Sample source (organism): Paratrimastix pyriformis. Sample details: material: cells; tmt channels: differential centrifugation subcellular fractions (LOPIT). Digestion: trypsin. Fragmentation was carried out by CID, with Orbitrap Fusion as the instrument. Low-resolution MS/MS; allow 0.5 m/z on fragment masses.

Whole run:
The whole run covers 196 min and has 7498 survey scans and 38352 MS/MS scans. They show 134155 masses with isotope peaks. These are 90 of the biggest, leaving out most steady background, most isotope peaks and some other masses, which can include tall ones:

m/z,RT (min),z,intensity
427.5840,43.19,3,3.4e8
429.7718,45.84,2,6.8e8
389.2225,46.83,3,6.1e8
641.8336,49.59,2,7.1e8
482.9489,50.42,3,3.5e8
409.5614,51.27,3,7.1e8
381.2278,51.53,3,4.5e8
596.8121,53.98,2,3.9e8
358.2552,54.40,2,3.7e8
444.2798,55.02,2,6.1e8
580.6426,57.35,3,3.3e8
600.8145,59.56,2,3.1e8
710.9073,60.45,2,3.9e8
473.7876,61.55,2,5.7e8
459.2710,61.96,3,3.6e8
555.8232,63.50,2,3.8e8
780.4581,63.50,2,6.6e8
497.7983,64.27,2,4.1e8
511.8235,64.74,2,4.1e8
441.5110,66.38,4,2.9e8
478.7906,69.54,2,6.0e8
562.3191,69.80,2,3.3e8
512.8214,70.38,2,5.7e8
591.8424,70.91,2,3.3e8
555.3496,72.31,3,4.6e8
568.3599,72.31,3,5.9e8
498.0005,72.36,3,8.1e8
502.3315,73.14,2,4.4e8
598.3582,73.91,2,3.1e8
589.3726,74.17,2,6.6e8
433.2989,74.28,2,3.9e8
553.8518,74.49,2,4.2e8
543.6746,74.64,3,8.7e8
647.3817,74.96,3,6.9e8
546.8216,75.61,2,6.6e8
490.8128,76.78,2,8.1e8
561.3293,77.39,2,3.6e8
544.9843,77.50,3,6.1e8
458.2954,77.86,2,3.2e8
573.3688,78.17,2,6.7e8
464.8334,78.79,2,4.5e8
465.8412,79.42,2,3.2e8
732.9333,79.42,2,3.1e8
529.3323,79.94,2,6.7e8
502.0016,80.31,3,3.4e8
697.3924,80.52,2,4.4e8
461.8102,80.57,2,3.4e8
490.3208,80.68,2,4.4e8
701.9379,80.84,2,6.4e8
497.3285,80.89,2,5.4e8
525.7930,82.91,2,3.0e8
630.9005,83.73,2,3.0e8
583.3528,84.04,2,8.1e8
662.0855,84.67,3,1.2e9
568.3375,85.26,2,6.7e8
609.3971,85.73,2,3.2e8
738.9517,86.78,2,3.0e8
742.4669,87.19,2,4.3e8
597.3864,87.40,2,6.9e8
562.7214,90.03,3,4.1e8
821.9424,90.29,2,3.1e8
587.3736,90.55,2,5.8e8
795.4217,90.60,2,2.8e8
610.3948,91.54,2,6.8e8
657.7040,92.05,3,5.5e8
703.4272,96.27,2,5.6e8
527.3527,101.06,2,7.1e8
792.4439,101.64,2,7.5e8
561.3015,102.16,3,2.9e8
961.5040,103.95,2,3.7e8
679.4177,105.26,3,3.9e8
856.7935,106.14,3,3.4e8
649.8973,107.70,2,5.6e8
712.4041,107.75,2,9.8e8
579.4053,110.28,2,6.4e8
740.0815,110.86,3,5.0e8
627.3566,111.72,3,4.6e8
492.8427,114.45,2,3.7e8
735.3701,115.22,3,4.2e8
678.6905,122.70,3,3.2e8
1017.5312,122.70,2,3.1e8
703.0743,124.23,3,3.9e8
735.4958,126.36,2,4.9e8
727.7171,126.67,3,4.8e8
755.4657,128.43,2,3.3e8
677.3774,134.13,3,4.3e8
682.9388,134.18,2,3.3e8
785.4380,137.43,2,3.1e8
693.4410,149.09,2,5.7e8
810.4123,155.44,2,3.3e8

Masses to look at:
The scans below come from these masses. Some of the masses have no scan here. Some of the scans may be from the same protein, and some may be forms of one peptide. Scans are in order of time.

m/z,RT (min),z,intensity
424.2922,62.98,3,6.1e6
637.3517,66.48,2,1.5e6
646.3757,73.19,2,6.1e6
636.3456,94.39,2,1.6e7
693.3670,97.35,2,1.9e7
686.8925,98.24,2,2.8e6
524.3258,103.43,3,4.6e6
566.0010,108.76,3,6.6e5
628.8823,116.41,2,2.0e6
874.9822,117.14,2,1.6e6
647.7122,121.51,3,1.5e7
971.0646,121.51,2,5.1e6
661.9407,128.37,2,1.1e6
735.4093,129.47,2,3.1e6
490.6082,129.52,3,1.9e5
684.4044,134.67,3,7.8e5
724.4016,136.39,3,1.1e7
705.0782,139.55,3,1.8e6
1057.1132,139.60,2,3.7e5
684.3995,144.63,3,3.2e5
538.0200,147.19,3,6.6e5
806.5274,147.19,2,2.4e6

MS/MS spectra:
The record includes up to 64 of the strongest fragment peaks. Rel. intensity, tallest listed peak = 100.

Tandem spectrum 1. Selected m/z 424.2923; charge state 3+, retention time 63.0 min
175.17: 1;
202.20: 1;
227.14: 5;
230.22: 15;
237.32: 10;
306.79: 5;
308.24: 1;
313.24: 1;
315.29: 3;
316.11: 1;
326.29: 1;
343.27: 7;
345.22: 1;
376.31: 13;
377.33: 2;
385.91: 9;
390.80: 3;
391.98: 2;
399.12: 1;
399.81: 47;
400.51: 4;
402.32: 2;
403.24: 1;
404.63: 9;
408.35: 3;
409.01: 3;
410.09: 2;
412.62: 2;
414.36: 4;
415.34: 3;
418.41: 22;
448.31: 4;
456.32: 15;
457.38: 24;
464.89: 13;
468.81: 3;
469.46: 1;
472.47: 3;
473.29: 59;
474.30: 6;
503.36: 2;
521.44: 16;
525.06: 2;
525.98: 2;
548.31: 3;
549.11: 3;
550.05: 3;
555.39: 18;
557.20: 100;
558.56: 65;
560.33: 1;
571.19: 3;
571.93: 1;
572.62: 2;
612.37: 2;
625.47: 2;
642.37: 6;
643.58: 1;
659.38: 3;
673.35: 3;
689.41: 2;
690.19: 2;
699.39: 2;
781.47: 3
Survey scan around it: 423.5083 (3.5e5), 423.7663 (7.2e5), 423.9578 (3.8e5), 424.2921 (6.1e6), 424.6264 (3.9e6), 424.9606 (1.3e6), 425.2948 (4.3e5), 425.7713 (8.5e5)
ID: [TMT6plex]-LIVSRPK[TMT6plex]
Match confidence: 99%
Alternative assignments: nothing close
From: AP complex subunit sigma (PAPYR_7823, A0ABQ8UED3)
Ions assigned:
| m/z | ion |
|---|---|
| 376.31 | y1 |
| 473.29 | y2 |
| 237.32 | y2^2 |
| 408.35 | y5^2 |
| 464.89 | y6^2 |
| 343.27 | b1 |
| 555.39 | b3 |
| 642.37 | b4 |
| 399.81 | b5^2 |
| 448.31 | b6^2 |
| 699.39 | y4-NH3 |
| 781.47 | b5-NH3 |
| 456.32 | b2 or y2-NH3 |
| 418.41 | precursor-H2O^3 |
| 377.33 | y1+i |
| 474.30 | y2+i |

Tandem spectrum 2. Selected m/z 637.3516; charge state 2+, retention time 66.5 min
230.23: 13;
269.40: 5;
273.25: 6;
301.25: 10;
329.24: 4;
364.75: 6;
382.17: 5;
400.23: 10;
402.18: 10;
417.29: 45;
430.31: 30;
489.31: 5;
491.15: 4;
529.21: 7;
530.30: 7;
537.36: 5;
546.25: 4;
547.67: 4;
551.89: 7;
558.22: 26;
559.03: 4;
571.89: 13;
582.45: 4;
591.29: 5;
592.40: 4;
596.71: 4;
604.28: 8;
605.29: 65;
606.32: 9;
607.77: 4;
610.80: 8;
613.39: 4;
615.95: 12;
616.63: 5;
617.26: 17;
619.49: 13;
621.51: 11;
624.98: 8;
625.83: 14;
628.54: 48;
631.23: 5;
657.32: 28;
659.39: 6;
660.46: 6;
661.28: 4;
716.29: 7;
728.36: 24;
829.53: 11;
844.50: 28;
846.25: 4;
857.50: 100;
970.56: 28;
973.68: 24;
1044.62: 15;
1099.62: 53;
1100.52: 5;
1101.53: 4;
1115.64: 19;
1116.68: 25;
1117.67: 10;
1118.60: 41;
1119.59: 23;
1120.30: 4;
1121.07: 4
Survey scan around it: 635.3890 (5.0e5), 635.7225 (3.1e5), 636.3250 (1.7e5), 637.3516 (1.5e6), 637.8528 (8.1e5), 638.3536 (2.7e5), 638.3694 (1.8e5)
ID: [TMT6plex]-AEQVAELER
Match confidence: 99%
Alternative assignments: nothing close
From: Acyl-CoA synthetase (PAPYR_4350, A0ABQ8UNM6)
Ions assigned:
| m/z | ion |
|---|---|
| 417.29 | y3 |
| 546.25 | y4 |
| 617.26 | y5 |
| 844.50 | y7 |
| 973.68 | y8 |
| 301.25 | b1 |
| 430.31 | b2 |
| 558.22 | b3 |
| 657.32 | b4 |
| 728.36 | b5 |
| 857.50 | b6 |
| 970.56 | b7 |
| 1099.62 | b8 |
| 400.23 | y3-NH3 |
| 529.21 | y4-NH3 |
| 273.25 | a1 |
| 402.18 | a2 |
| 829.53 | a6 |
| 628.54 | precursor-H2O^2 |
| 559.03 | b3+i |
| 1100.52 | b8+i |

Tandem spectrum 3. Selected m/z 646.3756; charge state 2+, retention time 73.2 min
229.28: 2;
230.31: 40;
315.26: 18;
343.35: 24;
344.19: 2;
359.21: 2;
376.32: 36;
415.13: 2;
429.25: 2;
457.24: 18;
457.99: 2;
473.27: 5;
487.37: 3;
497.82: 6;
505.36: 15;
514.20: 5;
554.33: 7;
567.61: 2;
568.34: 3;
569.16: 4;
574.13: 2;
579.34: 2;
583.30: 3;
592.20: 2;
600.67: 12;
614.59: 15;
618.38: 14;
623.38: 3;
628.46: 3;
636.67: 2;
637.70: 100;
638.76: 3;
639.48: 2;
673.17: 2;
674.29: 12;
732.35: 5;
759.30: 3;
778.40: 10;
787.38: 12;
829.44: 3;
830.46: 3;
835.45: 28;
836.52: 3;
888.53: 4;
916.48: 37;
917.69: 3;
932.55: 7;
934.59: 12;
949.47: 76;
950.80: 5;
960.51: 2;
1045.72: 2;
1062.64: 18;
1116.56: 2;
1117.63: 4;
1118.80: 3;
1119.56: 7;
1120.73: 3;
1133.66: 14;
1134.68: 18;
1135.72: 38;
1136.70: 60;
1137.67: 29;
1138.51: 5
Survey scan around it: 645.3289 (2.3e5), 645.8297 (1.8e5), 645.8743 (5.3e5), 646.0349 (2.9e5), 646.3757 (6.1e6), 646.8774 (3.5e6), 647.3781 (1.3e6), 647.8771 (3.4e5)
ID: [TMT6plex]-INGC[Carbamidomethyl]LEK[TMT6plex]
Match confidence: 99%
Alternative assignments: nothing close
From: Acyl-CoA synthetase (PAPYR_4350, A0ABQ8UNM6)
Ions assigned:
| m/z | ion |
|---|---|
| 376.32 | y1 |
| 505.36 | y2 |
| 618.38 | y3 |
| 778.40 | y4 |
| 835.45 | y5 |
| 949.47 | y6 |
| 343.35 | b1 |
| 457.24 | b2 |
| 514.20 | b3 |
| 674.29 | b4 |
| 787.38 | b5 |
| 916.48 | b6 |
| 359.21 | y1-NH3 |
| 487.37 | y2-H2O |
| 932.55 | y6-NH3 |
| 315.26 | a1 |
| 429.25 | a2 |
| 888.53 | a6 |
| 637.70 | precursor-H2O^2 |
| 836.52 | y5+i |

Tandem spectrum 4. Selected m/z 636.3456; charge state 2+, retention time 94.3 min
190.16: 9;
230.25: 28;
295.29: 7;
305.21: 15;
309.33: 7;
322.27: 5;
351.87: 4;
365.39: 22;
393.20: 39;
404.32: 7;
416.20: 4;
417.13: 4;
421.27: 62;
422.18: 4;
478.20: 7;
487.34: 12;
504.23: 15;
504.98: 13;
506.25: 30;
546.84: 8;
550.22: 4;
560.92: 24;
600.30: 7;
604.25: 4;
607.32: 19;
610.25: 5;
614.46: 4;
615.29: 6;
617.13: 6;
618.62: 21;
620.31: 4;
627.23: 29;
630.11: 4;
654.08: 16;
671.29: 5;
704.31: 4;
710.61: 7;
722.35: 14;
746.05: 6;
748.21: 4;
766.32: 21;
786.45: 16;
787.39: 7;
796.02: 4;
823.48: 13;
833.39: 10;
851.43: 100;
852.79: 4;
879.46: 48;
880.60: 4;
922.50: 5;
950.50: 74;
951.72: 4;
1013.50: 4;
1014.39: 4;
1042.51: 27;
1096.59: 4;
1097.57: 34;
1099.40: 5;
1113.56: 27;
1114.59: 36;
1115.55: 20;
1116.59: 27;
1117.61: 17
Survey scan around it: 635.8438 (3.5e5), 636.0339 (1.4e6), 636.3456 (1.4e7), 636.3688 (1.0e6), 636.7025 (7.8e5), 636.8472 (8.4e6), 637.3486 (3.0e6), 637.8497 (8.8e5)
ID: [TMT6plex]-YLESEVFR
Match confidence: 99%
Alternative assignments: nothing close
From: AP complex subunit sigma (PAPYR_7823, A0ABQ8UED3)
Ions assigned:
| m/z | ion |
|---|---|
| 322.27 | y2 |
| 421.27 | y3 |
| 550.22 | y4 |
| 766.32 | y6 |
| 879.46 | y7 |
| 393.20 | b1 |
| 506.25 | b2 |
| 722.35 | b4 |
| 851.43 | b5 |
| 950.50 | b6 |
| 1097.57 | b7 |
| 305.21 | y2-NH3 |
| 404.32 | y3-NH3 |
| 620.31 | y5-NH3 |
| 704.31 | b4-H2O |
| 833.39 | b5-H2O |
| 607.32 | a3 |
| 823.48 | a5 |
| 922.50 | a6 |
| 627.23 | precursor-H2O^2 |
| 422.18 | y3+i |
| 880.60 | y7+i |

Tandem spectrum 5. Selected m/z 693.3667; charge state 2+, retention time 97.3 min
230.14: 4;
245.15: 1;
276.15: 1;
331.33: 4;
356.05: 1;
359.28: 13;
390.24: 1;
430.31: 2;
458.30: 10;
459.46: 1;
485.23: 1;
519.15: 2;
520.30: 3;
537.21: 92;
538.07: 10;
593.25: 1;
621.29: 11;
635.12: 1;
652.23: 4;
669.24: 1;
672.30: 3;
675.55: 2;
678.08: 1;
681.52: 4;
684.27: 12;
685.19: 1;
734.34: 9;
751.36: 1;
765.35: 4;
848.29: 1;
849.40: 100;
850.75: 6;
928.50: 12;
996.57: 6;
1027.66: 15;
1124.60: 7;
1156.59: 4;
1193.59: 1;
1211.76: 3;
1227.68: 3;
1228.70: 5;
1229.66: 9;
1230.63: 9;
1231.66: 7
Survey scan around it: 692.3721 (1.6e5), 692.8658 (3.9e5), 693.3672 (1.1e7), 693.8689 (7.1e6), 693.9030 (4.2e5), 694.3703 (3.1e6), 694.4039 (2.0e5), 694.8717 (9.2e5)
ID: [TMT6plex]-EVYLDFQSR
Match confidence: 99%
Alternative assignments: nothing close
From: Acyl-CoA synthetase (PAPYR_4350, A0ABQ8UNM6)
Ions assigned:
| m/z | ion |
|---|---|
| 390.24 | y3 |
| 537.21 | y4 |
| 652.23 | y5 |
| 765.35 | y6 |
| 928.50 | y7 |
| 1027.66 | y8 |
| 359.28 | b1 |
| 458.30 | b2 |
| 621.29 | b3 |
| 734.34 | b4 |
| 849.40 | b5 |
| 996.57 | b6 |
| 1124.60 | b7 |
| 1211.76 | b8 |
| 520.30 | y4-NH3 |
| 331.33 | a1 |
| 430.31 | a2 |
| 684.27 | precursor-H2O^2 |
| 459.46 | b2+i |
| 538.07 | y4+i |

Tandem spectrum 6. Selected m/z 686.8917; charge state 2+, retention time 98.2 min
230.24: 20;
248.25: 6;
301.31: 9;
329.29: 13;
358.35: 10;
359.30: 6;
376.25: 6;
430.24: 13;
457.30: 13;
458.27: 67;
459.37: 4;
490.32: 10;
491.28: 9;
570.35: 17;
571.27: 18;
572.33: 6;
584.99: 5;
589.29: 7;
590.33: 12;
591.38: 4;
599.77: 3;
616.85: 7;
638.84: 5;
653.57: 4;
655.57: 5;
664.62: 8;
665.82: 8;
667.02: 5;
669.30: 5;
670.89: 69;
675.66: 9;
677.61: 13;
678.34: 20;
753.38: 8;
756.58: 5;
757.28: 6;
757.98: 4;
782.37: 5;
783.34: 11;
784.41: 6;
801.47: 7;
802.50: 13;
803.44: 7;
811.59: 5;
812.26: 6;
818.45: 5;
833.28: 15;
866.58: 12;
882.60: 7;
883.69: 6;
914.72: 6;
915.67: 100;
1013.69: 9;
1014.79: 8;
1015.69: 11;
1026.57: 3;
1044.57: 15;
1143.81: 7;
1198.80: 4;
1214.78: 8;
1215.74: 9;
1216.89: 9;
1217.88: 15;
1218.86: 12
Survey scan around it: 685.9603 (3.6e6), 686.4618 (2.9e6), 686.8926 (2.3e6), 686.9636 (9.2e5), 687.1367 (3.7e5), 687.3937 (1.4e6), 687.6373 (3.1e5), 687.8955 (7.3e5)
ID: [TMT6plex]-VEPPTLFQGR
Match confidence: 99%
Alternative assignments: nothing close
From: DNA topoisomerase 1 (PAPYR_13459, A0ABQ8U2E5)
Ions assigned:
| m/z | ion |
|---|---|
| 818.45 | y7 |
| 915.67 | y8 |
| 1044.57 | y9 |
| 329.29 | b1 |
| 753.38 | b5 |
| 866.58 | b6 |
| 1013.69 | b7 |
| 1198.80 | b9 |
| 490.32 | y4-NH3 |
| 801.47 | y7-NH3 |
| 1026.57 | y9-H2O |
| 301.31 | a1 |
| 430.24 | a2 |
| 458.27 | b2 or y8^2 |

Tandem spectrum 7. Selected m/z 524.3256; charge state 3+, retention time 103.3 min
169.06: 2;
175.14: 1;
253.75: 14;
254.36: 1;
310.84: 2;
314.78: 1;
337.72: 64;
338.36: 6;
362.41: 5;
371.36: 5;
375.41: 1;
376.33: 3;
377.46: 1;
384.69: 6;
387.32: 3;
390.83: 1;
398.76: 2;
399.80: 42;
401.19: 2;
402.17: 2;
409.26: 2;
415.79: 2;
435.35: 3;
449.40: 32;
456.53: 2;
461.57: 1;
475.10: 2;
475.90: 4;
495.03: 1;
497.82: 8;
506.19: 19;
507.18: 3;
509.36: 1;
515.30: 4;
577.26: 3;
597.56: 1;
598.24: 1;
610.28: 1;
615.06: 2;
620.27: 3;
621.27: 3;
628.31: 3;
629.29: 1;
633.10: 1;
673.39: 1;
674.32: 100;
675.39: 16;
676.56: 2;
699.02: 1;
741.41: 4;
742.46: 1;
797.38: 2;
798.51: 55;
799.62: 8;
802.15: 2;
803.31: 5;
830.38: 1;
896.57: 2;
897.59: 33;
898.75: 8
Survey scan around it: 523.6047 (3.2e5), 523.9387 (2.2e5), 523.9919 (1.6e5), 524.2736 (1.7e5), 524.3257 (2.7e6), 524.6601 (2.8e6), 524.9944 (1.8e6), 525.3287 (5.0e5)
ID: [TMT6plex]-ILATLGVPAPPHR
Match confidence: 99%
Alternative assignments: nothing close
From: Acyl-CoA synthetase (PAPYR_4350, A0ABQ8UNM6)
Ions assigned:
| m/z | ion |
|---|---|
| 409.26 | y3 |
| 506.19 | y4 |
| 253.75 | y4^2 |
| 577.26 | y5 |
| 674.32 | y6 |
| 337.72 | y6^2 |
| 387.32 | y7^2 |
| 615.06 | y12^2 |
| 628.31 | b4 |
| 741.41 | b5 |
| 798.51 | b6 |
| 399.80 | b6^2 |
| 897.59 | b7 |
| 449.40 | b7^2 |
| 497.82 | b8^2 |
| 507.18 | y4+i |
| 629.29 | b4+i |
| 675.39 | y6+i |
| 742.46 | b5+i |
| 799.62 | b6+i |
| 898.75 | b7+i |

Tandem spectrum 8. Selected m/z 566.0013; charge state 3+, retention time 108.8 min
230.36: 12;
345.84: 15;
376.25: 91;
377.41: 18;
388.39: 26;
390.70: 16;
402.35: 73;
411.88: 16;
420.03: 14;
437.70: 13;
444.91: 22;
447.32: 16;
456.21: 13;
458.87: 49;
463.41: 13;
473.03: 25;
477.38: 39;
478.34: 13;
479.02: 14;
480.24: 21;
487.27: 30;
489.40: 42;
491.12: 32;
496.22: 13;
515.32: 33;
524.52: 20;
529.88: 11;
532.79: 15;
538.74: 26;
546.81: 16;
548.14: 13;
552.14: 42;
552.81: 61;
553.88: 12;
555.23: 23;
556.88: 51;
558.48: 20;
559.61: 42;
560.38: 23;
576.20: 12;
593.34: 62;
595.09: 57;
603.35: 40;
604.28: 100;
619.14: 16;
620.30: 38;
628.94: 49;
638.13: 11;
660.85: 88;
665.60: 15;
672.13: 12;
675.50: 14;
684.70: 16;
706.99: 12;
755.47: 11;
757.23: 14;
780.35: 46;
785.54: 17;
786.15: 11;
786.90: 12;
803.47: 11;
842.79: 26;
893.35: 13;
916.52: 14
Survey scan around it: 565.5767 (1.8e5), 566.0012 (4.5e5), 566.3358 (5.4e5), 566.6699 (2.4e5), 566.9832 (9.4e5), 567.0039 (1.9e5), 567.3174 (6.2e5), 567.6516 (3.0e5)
ID: [TMT6plex]-LHIPLLC[Carbamidomethyl]EDK[TMT6plex]
Match confidence: 99%
Alternative assignments: nothing close
From: 13 kDa ribonucleoprotein-associated protein (PAPYR_1840, A0ABQ8USA7)
Ions assigned:
| m/z | ion |
|---|---|
| 376.25 | y1 |
| 491.12 | y2 |
| 620.30 | y3 |
| 780.35 | y4 |
| 390.70 | y4^2 |
| 893.35 | y5 |
| 447.32 | y5^2 |
| 552.14 | y7^2 |
| 480.24 | b2 |
| 593.34 | b3 |
| 345.84 | b4^2 |
| 803.47 | b5 |
| 402.35 | b5^2 |
| 916.52 | b6 |
| 458.87 | b6^2 |
| 538.74 | b7^2 |
| 603.35 | b8^2 |
| 660.85 | b9^2 |
| 377.41 | y1+i |

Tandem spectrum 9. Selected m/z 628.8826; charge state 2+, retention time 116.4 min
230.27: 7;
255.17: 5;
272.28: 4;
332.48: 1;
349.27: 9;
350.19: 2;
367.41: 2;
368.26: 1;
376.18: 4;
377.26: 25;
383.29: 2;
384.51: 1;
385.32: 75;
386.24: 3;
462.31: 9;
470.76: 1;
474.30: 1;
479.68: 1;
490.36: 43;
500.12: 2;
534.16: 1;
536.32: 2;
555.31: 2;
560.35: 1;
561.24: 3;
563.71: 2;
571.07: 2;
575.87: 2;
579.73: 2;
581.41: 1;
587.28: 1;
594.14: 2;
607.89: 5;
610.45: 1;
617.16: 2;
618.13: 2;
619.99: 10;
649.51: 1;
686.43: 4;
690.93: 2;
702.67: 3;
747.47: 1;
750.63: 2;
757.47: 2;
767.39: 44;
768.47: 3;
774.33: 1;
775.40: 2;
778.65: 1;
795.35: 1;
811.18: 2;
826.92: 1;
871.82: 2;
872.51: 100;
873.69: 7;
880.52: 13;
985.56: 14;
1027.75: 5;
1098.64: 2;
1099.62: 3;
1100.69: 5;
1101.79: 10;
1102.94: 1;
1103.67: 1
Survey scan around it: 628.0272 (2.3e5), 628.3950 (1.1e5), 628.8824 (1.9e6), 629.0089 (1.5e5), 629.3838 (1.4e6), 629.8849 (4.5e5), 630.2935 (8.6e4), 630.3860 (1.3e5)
ID: [TMT6plex]-FIPVADLPR
Match confidence: 99%
Alternative assignments: nothing close
From: Acyl-CoA synthetase (PAPYR_4350, A0ABQ8UNM6)
Ions assigned:
| m/z | ion |
|---|---|
| 272.28 | y2 |
| 385.32 | y3 |
| 767.39 | y7 |
| 880.52 | y8 |
| 377.26 | b1 |
| 490.36 | b2 |
| 686.43 | b4 |
| 757.47 | b5 |
| 872.51 | b6 |
| 985.56 | b7 |
| 255.17 | y2-NH3 |
| 349.27 | a1 |
| 462.31 | a2 |
| 619.99 | precursor-H2O^2 |
| 386.24 | y3+i |
| 768.47 | y7+i |
| 873.69 | b6+i |

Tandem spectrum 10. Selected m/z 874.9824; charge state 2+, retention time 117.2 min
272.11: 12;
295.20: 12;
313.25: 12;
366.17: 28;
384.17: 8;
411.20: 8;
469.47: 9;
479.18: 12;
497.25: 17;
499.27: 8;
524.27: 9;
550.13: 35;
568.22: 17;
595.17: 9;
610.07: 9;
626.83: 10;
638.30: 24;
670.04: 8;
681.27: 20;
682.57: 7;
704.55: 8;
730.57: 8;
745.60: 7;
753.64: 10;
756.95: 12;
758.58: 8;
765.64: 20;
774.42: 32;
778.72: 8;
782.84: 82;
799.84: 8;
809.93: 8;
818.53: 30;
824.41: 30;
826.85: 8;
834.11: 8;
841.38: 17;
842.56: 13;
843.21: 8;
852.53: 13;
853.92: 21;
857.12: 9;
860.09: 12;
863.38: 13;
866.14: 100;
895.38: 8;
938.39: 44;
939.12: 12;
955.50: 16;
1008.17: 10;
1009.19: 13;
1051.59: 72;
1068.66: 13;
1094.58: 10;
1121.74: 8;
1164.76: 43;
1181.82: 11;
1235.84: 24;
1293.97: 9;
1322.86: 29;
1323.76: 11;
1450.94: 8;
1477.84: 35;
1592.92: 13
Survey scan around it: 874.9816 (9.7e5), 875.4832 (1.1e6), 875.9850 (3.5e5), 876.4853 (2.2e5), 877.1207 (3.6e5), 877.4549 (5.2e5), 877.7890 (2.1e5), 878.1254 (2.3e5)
ID: [Acetyl]-AAPQSAILNWNLRPR
Match confidence: 99%
Alternative assignments: nothing close
From: UPF0505 protein C16orf62 (PAPYR_9680, A0ABQ8UAL4)
Ions assigned:
| m/z | ion |
|---|---|
| 272.11 | y2 |
| 841.38 | y6 |
| 955.50 | y7 |
| 1068.66 | y8 |
| 1181.82 | y9 |
| 626.83 | y10^2 |
| 782.84 | y13^2 |
| 818.53 | y14^2 |
| 497.25 | b5 |
| 568.22 | b6 |
| 681.27 | b7 |
| 1094.58 | b10 |
| 1477.84 | b13 |
| 411.20 | y3-NH3 |
| 524.27 | y4-NH3 |
| 638.30 | y5-NH3 |
| 824.41 | y6-NH3 |
| 1051.59 | y8-NH3 |
| 1450.94 | y12-NH3 |
| 479.18 | b5-H2O |
| 550.13 | b6-H2O |
| 866.14 | precursor-H2O^2 |

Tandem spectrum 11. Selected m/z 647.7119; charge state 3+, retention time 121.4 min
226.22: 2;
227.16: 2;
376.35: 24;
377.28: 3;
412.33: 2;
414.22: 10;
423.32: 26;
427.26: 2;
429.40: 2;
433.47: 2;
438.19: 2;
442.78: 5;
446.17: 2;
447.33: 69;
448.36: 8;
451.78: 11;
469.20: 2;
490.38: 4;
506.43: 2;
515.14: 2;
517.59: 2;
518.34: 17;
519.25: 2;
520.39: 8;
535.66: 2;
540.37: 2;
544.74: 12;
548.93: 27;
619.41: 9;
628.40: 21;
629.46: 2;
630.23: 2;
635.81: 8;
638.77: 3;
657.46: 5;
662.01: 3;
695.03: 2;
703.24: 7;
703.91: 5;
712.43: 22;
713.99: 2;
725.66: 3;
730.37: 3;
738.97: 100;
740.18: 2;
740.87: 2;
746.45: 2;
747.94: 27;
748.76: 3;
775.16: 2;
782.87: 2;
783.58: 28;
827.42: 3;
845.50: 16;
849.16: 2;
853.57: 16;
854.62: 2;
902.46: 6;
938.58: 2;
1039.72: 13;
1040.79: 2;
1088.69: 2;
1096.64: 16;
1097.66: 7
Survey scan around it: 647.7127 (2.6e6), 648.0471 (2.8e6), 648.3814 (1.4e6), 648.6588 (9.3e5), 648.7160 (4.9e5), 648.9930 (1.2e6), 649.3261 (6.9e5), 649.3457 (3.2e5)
ID: [TMT6plex]-ALTLPQWGPETAAK[TMT6plex]
Match confidence: 99%
Alternative assignments: nothing close
From: Acyl-CoA synthetase (PAPYR_4350, A0ABQ8UNM6)
Ions assigned:
| m/z | ion |
|---|---|
| 376.35 | y1 |
| 447.33 | y2 |
| 518.34 | y3 |
| 619.41 | y4 |
| 845.50 | y6 |
| 423.32 | y6^2 |
| 902.46 | y7 |
| 451.78 | y7^2 |
| 544.74 | y8^2 |
| 657.46 | y10^2 |
| 414.22 | b2 |
| 628.40 | b4 |
| 853.57 | b6 |
| 1039.72 | b7 |
| 520.39 | b7^2 |
| 1096.64 | b8 |
| 548.93 | b8^2 |
| 662.01 | b10^2 |
| 712.43 | b11^2 |
| 747.94 | b12^2 |
| 783.58 | b13^2 |
| 730.37 | y5-H2O |
| 827.42 | y6-H2O |
| 442.78 | y7-H2O^2 |
| 738.97 | b12-H2O^2 |
| 377.28 | y1+i |
| 448.36 | y2+i |
| 519.25 | y3+i |
| 629.46 | b4+i |
| 854.62 | b6+i |
| 1040.79 | b7+i |
| 1097.66 | b8+i |

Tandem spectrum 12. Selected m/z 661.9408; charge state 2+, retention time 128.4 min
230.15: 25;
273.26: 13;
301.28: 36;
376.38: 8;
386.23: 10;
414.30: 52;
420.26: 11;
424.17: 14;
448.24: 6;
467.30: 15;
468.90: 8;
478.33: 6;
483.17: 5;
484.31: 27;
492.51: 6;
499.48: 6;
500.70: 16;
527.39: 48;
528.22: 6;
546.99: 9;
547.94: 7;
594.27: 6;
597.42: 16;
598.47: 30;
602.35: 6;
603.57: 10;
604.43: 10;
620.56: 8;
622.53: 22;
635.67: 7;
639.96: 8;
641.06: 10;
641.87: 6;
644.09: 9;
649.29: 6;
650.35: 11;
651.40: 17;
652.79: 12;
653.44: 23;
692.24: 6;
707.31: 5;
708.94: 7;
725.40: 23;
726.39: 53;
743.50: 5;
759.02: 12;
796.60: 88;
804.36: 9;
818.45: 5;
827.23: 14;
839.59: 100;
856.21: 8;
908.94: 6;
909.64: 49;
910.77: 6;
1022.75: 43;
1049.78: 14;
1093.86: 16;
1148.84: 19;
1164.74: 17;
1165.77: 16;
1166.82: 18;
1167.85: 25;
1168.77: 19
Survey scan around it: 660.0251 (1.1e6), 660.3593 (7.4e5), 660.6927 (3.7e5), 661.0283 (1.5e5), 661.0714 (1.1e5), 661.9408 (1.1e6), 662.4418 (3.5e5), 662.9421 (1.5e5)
ID: [TMT6plex]-ALLAQLPLVR
Match confidence: 99%
Alternative assignments: nothing close
From: Acyl-CoA synthetase (PAPYR_4350, A0ABQ8UNM6)
Ions assigned:
| m/z | ion |
|---|---|
| 484.31 | y4 |
| 597.42 | y5 |
| 725.40 | y6 |
| 796.60 | y7 |
| 909.64 | y8 |
| 1022.75 | y9 |
| 301.28 | b1 |
| 414.30 | b2 |
| 527.39 | b3 |
| 598.47 | b4 |
| 726.39 | b5 |
| 839.59 | b6 |
| 1049.78 | b8 |
| 1148.84 | b9 |
| 467.30 | y4-NH3 |
| 273.26 | a1 |
| 386.23 | a2 |
| 499.48 | a3 |
| 652.79 | precursor-H2O^2 |
| 528.22 | b3+i |
| 910.77 | y8+i |

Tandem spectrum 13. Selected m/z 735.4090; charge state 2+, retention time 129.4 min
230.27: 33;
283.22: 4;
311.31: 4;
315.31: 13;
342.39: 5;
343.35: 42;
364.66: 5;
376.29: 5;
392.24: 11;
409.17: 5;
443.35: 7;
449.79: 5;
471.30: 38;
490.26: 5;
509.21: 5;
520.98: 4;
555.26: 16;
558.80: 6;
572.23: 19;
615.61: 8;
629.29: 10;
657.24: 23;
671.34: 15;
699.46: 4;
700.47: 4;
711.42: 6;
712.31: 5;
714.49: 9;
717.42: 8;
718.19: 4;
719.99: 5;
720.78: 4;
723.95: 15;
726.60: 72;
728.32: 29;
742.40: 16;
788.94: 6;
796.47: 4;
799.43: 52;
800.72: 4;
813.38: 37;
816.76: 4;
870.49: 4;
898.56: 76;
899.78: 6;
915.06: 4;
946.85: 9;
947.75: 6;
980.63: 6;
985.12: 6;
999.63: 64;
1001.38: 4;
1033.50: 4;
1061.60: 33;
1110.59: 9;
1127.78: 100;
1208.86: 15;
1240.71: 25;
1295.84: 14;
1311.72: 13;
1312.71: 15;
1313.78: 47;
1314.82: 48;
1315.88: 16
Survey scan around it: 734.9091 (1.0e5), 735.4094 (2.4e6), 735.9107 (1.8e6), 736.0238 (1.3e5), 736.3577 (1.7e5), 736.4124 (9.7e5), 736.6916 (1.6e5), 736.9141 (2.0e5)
ID: [TMT6plex]-LQWAAVYFSR
Match confidence: 99%
Alternative assignments: nothing close
From: Acyl-CoA synthetase (PAPYR_4350, A0ABQ8UNM6)
Ions assigned:
| m/z | ion |
|---|---|
| 409.17 | y3 |
| 572.23 | y4 |
| 671.34 | y5 |
| 742.40 | y6 |
| 813.38 | y7 |
| 999.63 | y8 |
| 1127.78 | y9 |
| 343.35 | b1 |
| 471.30 | b2 |
| 657.24 | b3 |
| 728.32 | b4 |
| 799.43 | b5 |
| 898.56 | b6 |
| 1061.60 | b7 |
| 1208.86 | b8 |
| 1295.84 | b9 |
| 392.24 | y3-NH3 |
| 796.47 | y7-NH3 |
| 1110.59 | y9-NH3 |
| 711.42 | b4-NH3 |
| 315.31 | a1 |
| 443.35 | a2 |
| 629.29 | a3 |
| 700.47 | a4 |
| 870.49 | a6 |
| 555.26 | y4-NH3 or y9-H2O^2 |
| 726.60 | precursor-H2O^2 |

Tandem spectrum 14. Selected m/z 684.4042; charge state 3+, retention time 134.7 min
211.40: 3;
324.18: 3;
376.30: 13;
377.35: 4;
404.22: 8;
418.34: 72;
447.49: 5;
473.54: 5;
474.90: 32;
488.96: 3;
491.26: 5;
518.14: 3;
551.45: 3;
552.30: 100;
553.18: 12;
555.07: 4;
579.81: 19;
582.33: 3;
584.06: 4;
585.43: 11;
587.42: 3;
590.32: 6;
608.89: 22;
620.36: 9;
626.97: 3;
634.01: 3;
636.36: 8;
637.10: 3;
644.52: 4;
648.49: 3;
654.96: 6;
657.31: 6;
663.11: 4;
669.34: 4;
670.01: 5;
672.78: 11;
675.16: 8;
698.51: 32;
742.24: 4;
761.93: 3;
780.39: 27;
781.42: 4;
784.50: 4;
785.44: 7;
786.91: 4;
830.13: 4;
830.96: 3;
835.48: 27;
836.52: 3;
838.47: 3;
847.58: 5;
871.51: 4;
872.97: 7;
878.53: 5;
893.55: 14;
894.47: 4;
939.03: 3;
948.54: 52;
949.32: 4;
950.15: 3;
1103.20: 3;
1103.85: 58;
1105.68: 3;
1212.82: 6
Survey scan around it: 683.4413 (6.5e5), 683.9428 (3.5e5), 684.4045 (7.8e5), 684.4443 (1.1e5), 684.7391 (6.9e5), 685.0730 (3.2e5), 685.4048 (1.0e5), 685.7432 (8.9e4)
Relative to scan 8, this peptide measures about 355.21 Da heavier. Shared peaks include scan 8's y1, y2, y3, y4, y5 and y7^2. Moved by the same mass, divided by the ion's charge: that scan's b2 to 835.48 (b5 here), b3 to 948.54 (b6 here), b5^2 to 579.81 (b8^2 here), b6^2 to 636.36 (b9^2 here).
ID: [TMT6plex]-EILLHIPLLC[Carbamidomethyl]EDK[TMT6plex]
Match confidence: 99%
Alternative assignments: nothing close
From: 13 kDa ribonucleoprotein-associated protein (PAPYR_1840, A0ABQ8USA7)
Ions assigned:
| m/z | ion |
|---|---|
| 376.30 | y1 |
| 491.26 | y2 |
| 620.36 | y3 |
| 780.39 | y4 |
| 893.55 | y5 |
| 552.30 | y7^2 |
| 608.89 | y8^2 |
| 585.43 | b3 |
| 698.51 | b4 |
| 835.48 | b5 |
| 418.34 | b5^2 |
| 948.54 | b6 |
| 474.90 | b6^2 |
| 579.81 | b8^2 |
| 636.36 | b9^2 |
| 377.35 | y1+i |
| 781.42 | y4+i |
| 836.52 | b5+i |
| 894.47 | y5+i |

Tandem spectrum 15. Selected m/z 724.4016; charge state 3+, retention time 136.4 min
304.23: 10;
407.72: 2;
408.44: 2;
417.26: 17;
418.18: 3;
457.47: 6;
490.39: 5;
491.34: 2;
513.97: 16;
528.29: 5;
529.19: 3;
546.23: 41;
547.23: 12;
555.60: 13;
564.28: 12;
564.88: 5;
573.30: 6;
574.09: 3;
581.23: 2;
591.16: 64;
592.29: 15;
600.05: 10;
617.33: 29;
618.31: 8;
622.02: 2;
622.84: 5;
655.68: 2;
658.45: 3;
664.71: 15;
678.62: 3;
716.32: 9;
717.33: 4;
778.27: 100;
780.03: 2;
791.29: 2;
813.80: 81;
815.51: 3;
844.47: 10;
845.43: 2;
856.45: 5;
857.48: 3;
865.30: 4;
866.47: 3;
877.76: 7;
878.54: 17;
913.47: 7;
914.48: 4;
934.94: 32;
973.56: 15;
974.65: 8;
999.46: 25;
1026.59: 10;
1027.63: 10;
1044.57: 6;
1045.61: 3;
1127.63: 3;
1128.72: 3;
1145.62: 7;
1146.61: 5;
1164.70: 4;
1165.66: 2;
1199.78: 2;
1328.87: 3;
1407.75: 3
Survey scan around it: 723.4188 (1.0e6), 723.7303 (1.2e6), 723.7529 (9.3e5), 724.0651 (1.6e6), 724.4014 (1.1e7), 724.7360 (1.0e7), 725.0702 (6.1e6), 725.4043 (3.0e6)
Against scan 2, the neutral mass is about 897.49 Da heavier. Recurring here: scan 2's y3, y4, y5, y7 and y8.
ID: [TMT6plex]-FLTPPAGITAEQVAELER
Match confidence: 99%
Alternative assignments: nothing close
From: Acyl-CoA synthetase (PAPYR_4350, A0ABQ8UNM6)
Ions assigned:
| m/z | ion |
|---|---|
| 304.23 | y2 |
| 417.26 | y3 |
| 546.23 | y4 |
| 617.33 | y5 |
| 716.32 | y6 |
| 844.47 | y7 |
| 973.56 | y8 |
| 1044.57 | y9 |
| 1145.62 | y10 |
| 658.45 | y12^2 |
| 490.39 | b2 |
| 856.45 | b6 |
| 913.47 | b7 |
| 1026.59 | b8 |
| 1127.63 | b9 |
| 600.05 | b10^2 |
| 664.71 | b11^2 |
| 778.27 | b13^2 |
| 813.80 | b14^2 |
| 934.94 | b16^2 |
| 999.46 | b17^2 |
| 528.29 | y4-H2O |
| 555.60 | b9-H2O^2 |
| 591.16 | b10-H2O^2 |
| 513.97 | y9-H2O^2 or b8^2 |
| 564.28 | b9^2 or y10-H2O^2 |
| 418.18 | y3+i |
| 547.23 | y4+i |
| 618.31 | y5+i |
| 717.33 | y6+i |
| 845.43 | y7+i |
| 857.48 | b6+i |
| 914.48 | b7+i |
| 974.65 | y8+i |
| 1045.61 | y9+i |
| 1128.72 | b9+i |
| 1146.61 | y10+i |

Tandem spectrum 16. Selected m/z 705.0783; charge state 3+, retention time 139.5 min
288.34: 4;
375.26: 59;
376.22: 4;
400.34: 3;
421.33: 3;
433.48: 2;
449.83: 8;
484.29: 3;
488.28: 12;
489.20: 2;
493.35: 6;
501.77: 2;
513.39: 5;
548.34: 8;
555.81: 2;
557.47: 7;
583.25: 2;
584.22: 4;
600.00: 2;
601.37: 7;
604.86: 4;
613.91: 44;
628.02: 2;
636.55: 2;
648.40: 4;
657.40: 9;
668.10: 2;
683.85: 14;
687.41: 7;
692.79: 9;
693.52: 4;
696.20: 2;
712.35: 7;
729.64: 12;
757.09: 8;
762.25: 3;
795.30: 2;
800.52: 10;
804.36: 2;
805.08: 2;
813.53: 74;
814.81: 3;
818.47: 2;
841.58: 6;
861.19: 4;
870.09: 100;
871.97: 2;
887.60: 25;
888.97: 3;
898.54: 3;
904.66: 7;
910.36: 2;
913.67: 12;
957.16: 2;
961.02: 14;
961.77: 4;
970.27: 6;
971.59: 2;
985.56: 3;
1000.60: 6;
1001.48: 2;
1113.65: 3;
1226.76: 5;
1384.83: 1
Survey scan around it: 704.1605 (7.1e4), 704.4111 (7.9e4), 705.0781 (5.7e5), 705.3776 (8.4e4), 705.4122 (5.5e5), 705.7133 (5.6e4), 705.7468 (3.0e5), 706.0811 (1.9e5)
ID: [TMT6plex]-AVLAQEGSQLSAQILSLR
Match confidence: 99%
Alternative assignments: nothing close
From: 13 kDa ribonucleoprotein-associated protein (PAPYR_1840, A0ABQ8USA7)
Ions assigned:
| m/z | ion |
|---|---|
| 288.34 | y2 |
| 375.26 | y3 |
| 488.28 | y4 |
| 601.37 | y5 |
| 729.64 | y6 |
| 800.52 | y7 |
| 887.60 | y8 |
| 1000.60 | y9 |
| 400.34 | b2 |
| 513.39 | b3 |
| 841.58 | b6 |
| 898.54 | b7 |
| 449.83 | b7^2 |
| 985.56 | b8 |
| 1113.65 | b9 |
| 557.47 | b9^2 |
| 1226.76 | b10 |
| 613.91 | b10^2 |
| 657.40 | b11^2 |
| 1384.83 | b12 |
| 813.53 | b14^2 |
| 870.09 | b15^2 |
| 913.67 | b16^2 |
| 970.27 | b17^2 |
| 548.34 | b9-H2O^2 |
| 604.86 | b10-H2O^2 |
| 648.40 | b11-H2O^2 |
| 683.85 | b12-H2O^2 |
| 861.19 | b15-H2O^2 |
| 904.66 | b16-H2O^2 |
| 961.02 | b17-H2O^2 |
| 692.79 | b12^2 or y13-H2O^2 |
| 376.22 | y3+i |
| 489.20 | y4+i |
| 1001.48 | y9+i |

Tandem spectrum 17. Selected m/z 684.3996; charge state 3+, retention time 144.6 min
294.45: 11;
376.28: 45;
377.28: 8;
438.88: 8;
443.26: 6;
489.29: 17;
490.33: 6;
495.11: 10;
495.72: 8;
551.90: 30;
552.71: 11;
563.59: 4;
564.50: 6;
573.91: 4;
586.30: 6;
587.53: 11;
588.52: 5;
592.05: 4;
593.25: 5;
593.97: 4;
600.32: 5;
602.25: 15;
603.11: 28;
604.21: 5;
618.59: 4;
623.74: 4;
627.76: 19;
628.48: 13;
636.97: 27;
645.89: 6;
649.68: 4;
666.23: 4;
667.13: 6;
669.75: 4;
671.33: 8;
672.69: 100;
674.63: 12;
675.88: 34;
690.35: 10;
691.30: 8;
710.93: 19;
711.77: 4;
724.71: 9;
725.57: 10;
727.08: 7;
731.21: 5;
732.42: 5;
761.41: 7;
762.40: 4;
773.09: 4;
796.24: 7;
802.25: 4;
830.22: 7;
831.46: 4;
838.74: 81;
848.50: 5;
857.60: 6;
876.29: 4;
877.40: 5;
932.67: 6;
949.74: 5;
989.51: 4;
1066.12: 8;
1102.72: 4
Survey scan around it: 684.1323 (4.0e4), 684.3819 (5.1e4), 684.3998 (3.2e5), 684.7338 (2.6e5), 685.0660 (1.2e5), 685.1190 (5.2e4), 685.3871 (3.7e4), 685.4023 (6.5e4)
ID: [TMT6plex]-SVALM[Oxidation]ELITSASNLK[TMT6plex]
Match confidence: 99%
Alternative assignments: nothing close
From: 13 kDa ribonucleoprotein-associated protein (PAPYR_1840, A0ABQ8USA7)
Ions assigned:
| m/z | ion |
|---|---|
| 376.28 | y1 |
| 489.29 | y2 |
| 603.11 | y3 |
| 690.35 | y4 |
| 761.41 | y5 |
| 848.50 | y6 |
| 600.32 | b4 |
| 876.29 | b6 |
| 438.88 | b6^2 |
| 989.51 | b7 |
| 495.11 | b7^2 |
| 1102.72 | b8 |
| 551.90 | b8^2 |
| 602.25 | b9^2 |
| 645.89 | b10^2 |
| 724.71 | b12^2 |
| 838.74 | b14^2 |
| 586.30 | y3-NH3 |
| 636.97 | b10-H2O^2 |
| 672.69 | b11-H2O^2 |
| 377.28 | y1+i |
| 490.33 | y2+i |
| 604.21 | y3+i |
| 762.40 | y5+i |

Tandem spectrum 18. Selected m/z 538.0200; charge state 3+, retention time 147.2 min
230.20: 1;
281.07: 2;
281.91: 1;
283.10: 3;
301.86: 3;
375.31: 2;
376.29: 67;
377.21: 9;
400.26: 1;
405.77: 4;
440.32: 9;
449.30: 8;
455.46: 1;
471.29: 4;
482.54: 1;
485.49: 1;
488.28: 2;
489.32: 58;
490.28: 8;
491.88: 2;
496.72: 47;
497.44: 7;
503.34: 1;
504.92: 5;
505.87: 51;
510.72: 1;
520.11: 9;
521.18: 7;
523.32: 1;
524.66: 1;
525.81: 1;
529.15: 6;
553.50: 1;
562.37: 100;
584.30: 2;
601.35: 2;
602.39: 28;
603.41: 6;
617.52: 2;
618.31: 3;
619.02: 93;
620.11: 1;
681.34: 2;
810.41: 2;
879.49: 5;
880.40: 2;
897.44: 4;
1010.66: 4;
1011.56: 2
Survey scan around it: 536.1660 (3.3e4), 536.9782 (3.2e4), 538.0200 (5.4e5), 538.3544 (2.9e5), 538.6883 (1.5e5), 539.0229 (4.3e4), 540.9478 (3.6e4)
ID: [TMT6plex]-LAGPLESLILK[TMT6plex]
Match confidence: 99%
Alternative assignments: nothing close
From: UPF0505 protein C16orf62 (PAPYR_9680, A0ABQ8UAL4)
Ions assigned:
| m/z | ion |
|---|---|
| 376.29 | y1 |
| 489.32 | y2 |
| 602.39 | y3 |
| 301.86 | y3^2 |
| 681.34 | b5 |
| 405.77 | b6^2 |
| 897.44 | b7 |
| 449.30 | b7^2 |
| 1010.66 | b8 |
| 505.87 | b8^2 |
| 562.37 | b9^2 |
| 619.02 | b10^2 |
| 879.49 | b7-H2O |
| 440.32 | b7-H2O^2 |
| 496.72 | b8-H2O^2 |
| 377.21 | y1+i |
| 490.28 | y2+i |
| 603.41 | y3+i |
| 880.40 | b7-H2O+i |
| 1011.56 | b8+i |

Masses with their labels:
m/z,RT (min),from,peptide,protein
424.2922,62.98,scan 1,[TMT6plex]-LIVSRPK[TMT6plex],AP complex subunit sigma (A0ABQ8UED3)
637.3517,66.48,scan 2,[TMT6plex]-AEQVAELER,Acyl-CoA synthetase (A0ABQ8UNM6)
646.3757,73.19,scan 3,[TMT6plex]-INGC[Carbamidomethyl]LEK[TMT6plex],Acyl-CoA synthetase (A0ABQ8UNM6)
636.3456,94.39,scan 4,[TMT6plex]-YLESEVFR,AP complex subunit sigma (A0ABQ8UED3)
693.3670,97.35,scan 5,[TMT6plex]-EVYLDFQSR,Acyl-CoA synthetase (A0ABQ8UNM6)
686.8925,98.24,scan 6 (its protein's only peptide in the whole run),[TMT6plex]-VEPPTLFQGR,DNA topoisomerase 1 (A0ABQ8U2E5) (rests on one peptide)
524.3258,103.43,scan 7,[TMT6plex]-ILATLGVPAPPHR,Acyl-CoA synthetase (A0ABQ8UNM6)
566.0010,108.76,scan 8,[TMT6plex]-LHIPLLC[Carbamidomethyl]EDK[TMT6plex],13 kDa ribonucleoprotein-associated protein (A0ABQ8USA7)
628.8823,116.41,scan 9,[TMT6plex]-FIPVADLPR,Acyl-CoA synthetase (A0ABQ8UNM6)
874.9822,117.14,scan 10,[Acetyl]-AAPQSAILNWNLRPR,UPF0505 protein C16orf62 (A0ABQ8UAL4)
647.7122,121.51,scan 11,[TMT6plex]-ALTLPQWGPETAAK[TMT6plex],Acyl-CoA synthetase (A0ABQ8UNM6)
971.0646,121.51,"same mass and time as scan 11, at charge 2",[TMT6plex]-ALTLPQWGPETAAK[TMT6plex],Acyl-CoA synthetase (A0ABQ8UNM6)
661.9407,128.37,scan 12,[TMT6plex]-ALLAQLPLVR,Acyl-CoA synthetase (A0ABQ8UNM6)
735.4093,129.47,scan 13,[TMT6plex]-LQWAAVYFSR,Acyl-CoA synthetase (A0ABQ8UNM6)
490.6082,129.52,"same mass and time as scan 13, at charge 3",[TMT6plex]-LQWAAVYFSR,Acyl-CoA synthetase (A0ABQ8UNM6)
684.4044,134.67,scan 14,[TMT6plex]-EILLHIPLLC[Carbamidomethyl]EDK[TMT6plex],13 kDa ribonucleoprotein-associated protein (A0ABQ8USA7)
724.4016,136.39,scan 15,[TMT6plex]-FLTPPAGITAEQVAELER,Acyl-CoA synthetase (A0ABQ8UNM6)
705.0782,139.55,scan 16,[TMT6plex]-AVLAQEGSQLSAQILSLR,13 kDa ribonucleoprotein-associated protein (A0ABQ8USA7)
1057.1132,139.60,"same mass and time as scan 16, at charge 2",[TMT6plex]-AVLAQEGSQLSAQILSLR,13 kDa ribonucleoprotein-associated protein (A0ABQ8USA7)
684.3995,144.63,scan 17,[TMT6plex]-SVALM[Oxidation]ELITSASNLK[TMT6plex],13 kDa ribonucleoprotein-associated protein (A0ABQ8USA7)
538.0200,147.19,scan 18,[TMT6plex]-LAGPLESLILK[TMT6plex],UPF0505 protein C16orf62 (A0ABQ8UAL4)
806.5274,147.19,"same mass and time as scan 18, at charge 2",[TMT6plex]-LAGPLESLILK[TMT6plex],UPF0505 protein C16orf62 (A0ABQ8UAL4)

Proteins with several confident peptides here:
- Scans 1 and 4: 2 peptides of AP complex subunit sigma (PAPYR_7823, A0ABQ8UED3). These scans cover residues 30-44 of its 142 residues.
- Scans 2, 3, 5, 7, 9, 11, 12, 13 and 15: 9 peptides of Acyl-CoA synthetase (PAPYR_4350, A0ABQ8UNM6). These scans cover residues 6-23, 42-63, 104-112, 187-196, 221-230 and 665-685 of its 818 residues.
- Scans 8, 14, 16 and 17: 4 peptides of 13 kDa ribonucleoprotein-associated protein (PAPYR_1840, A0ABQ8USA7). These scans cover residues 17-31, 62-74 and 101-118 of its 126 residues.
- Scans 10 and 18: 2 peptides of UPF0505 protein C16orf62 (PAPYR_9680, A0ABQ8UAL4). These scans cover residues 2-16 and 582-592 of its 1117 residues.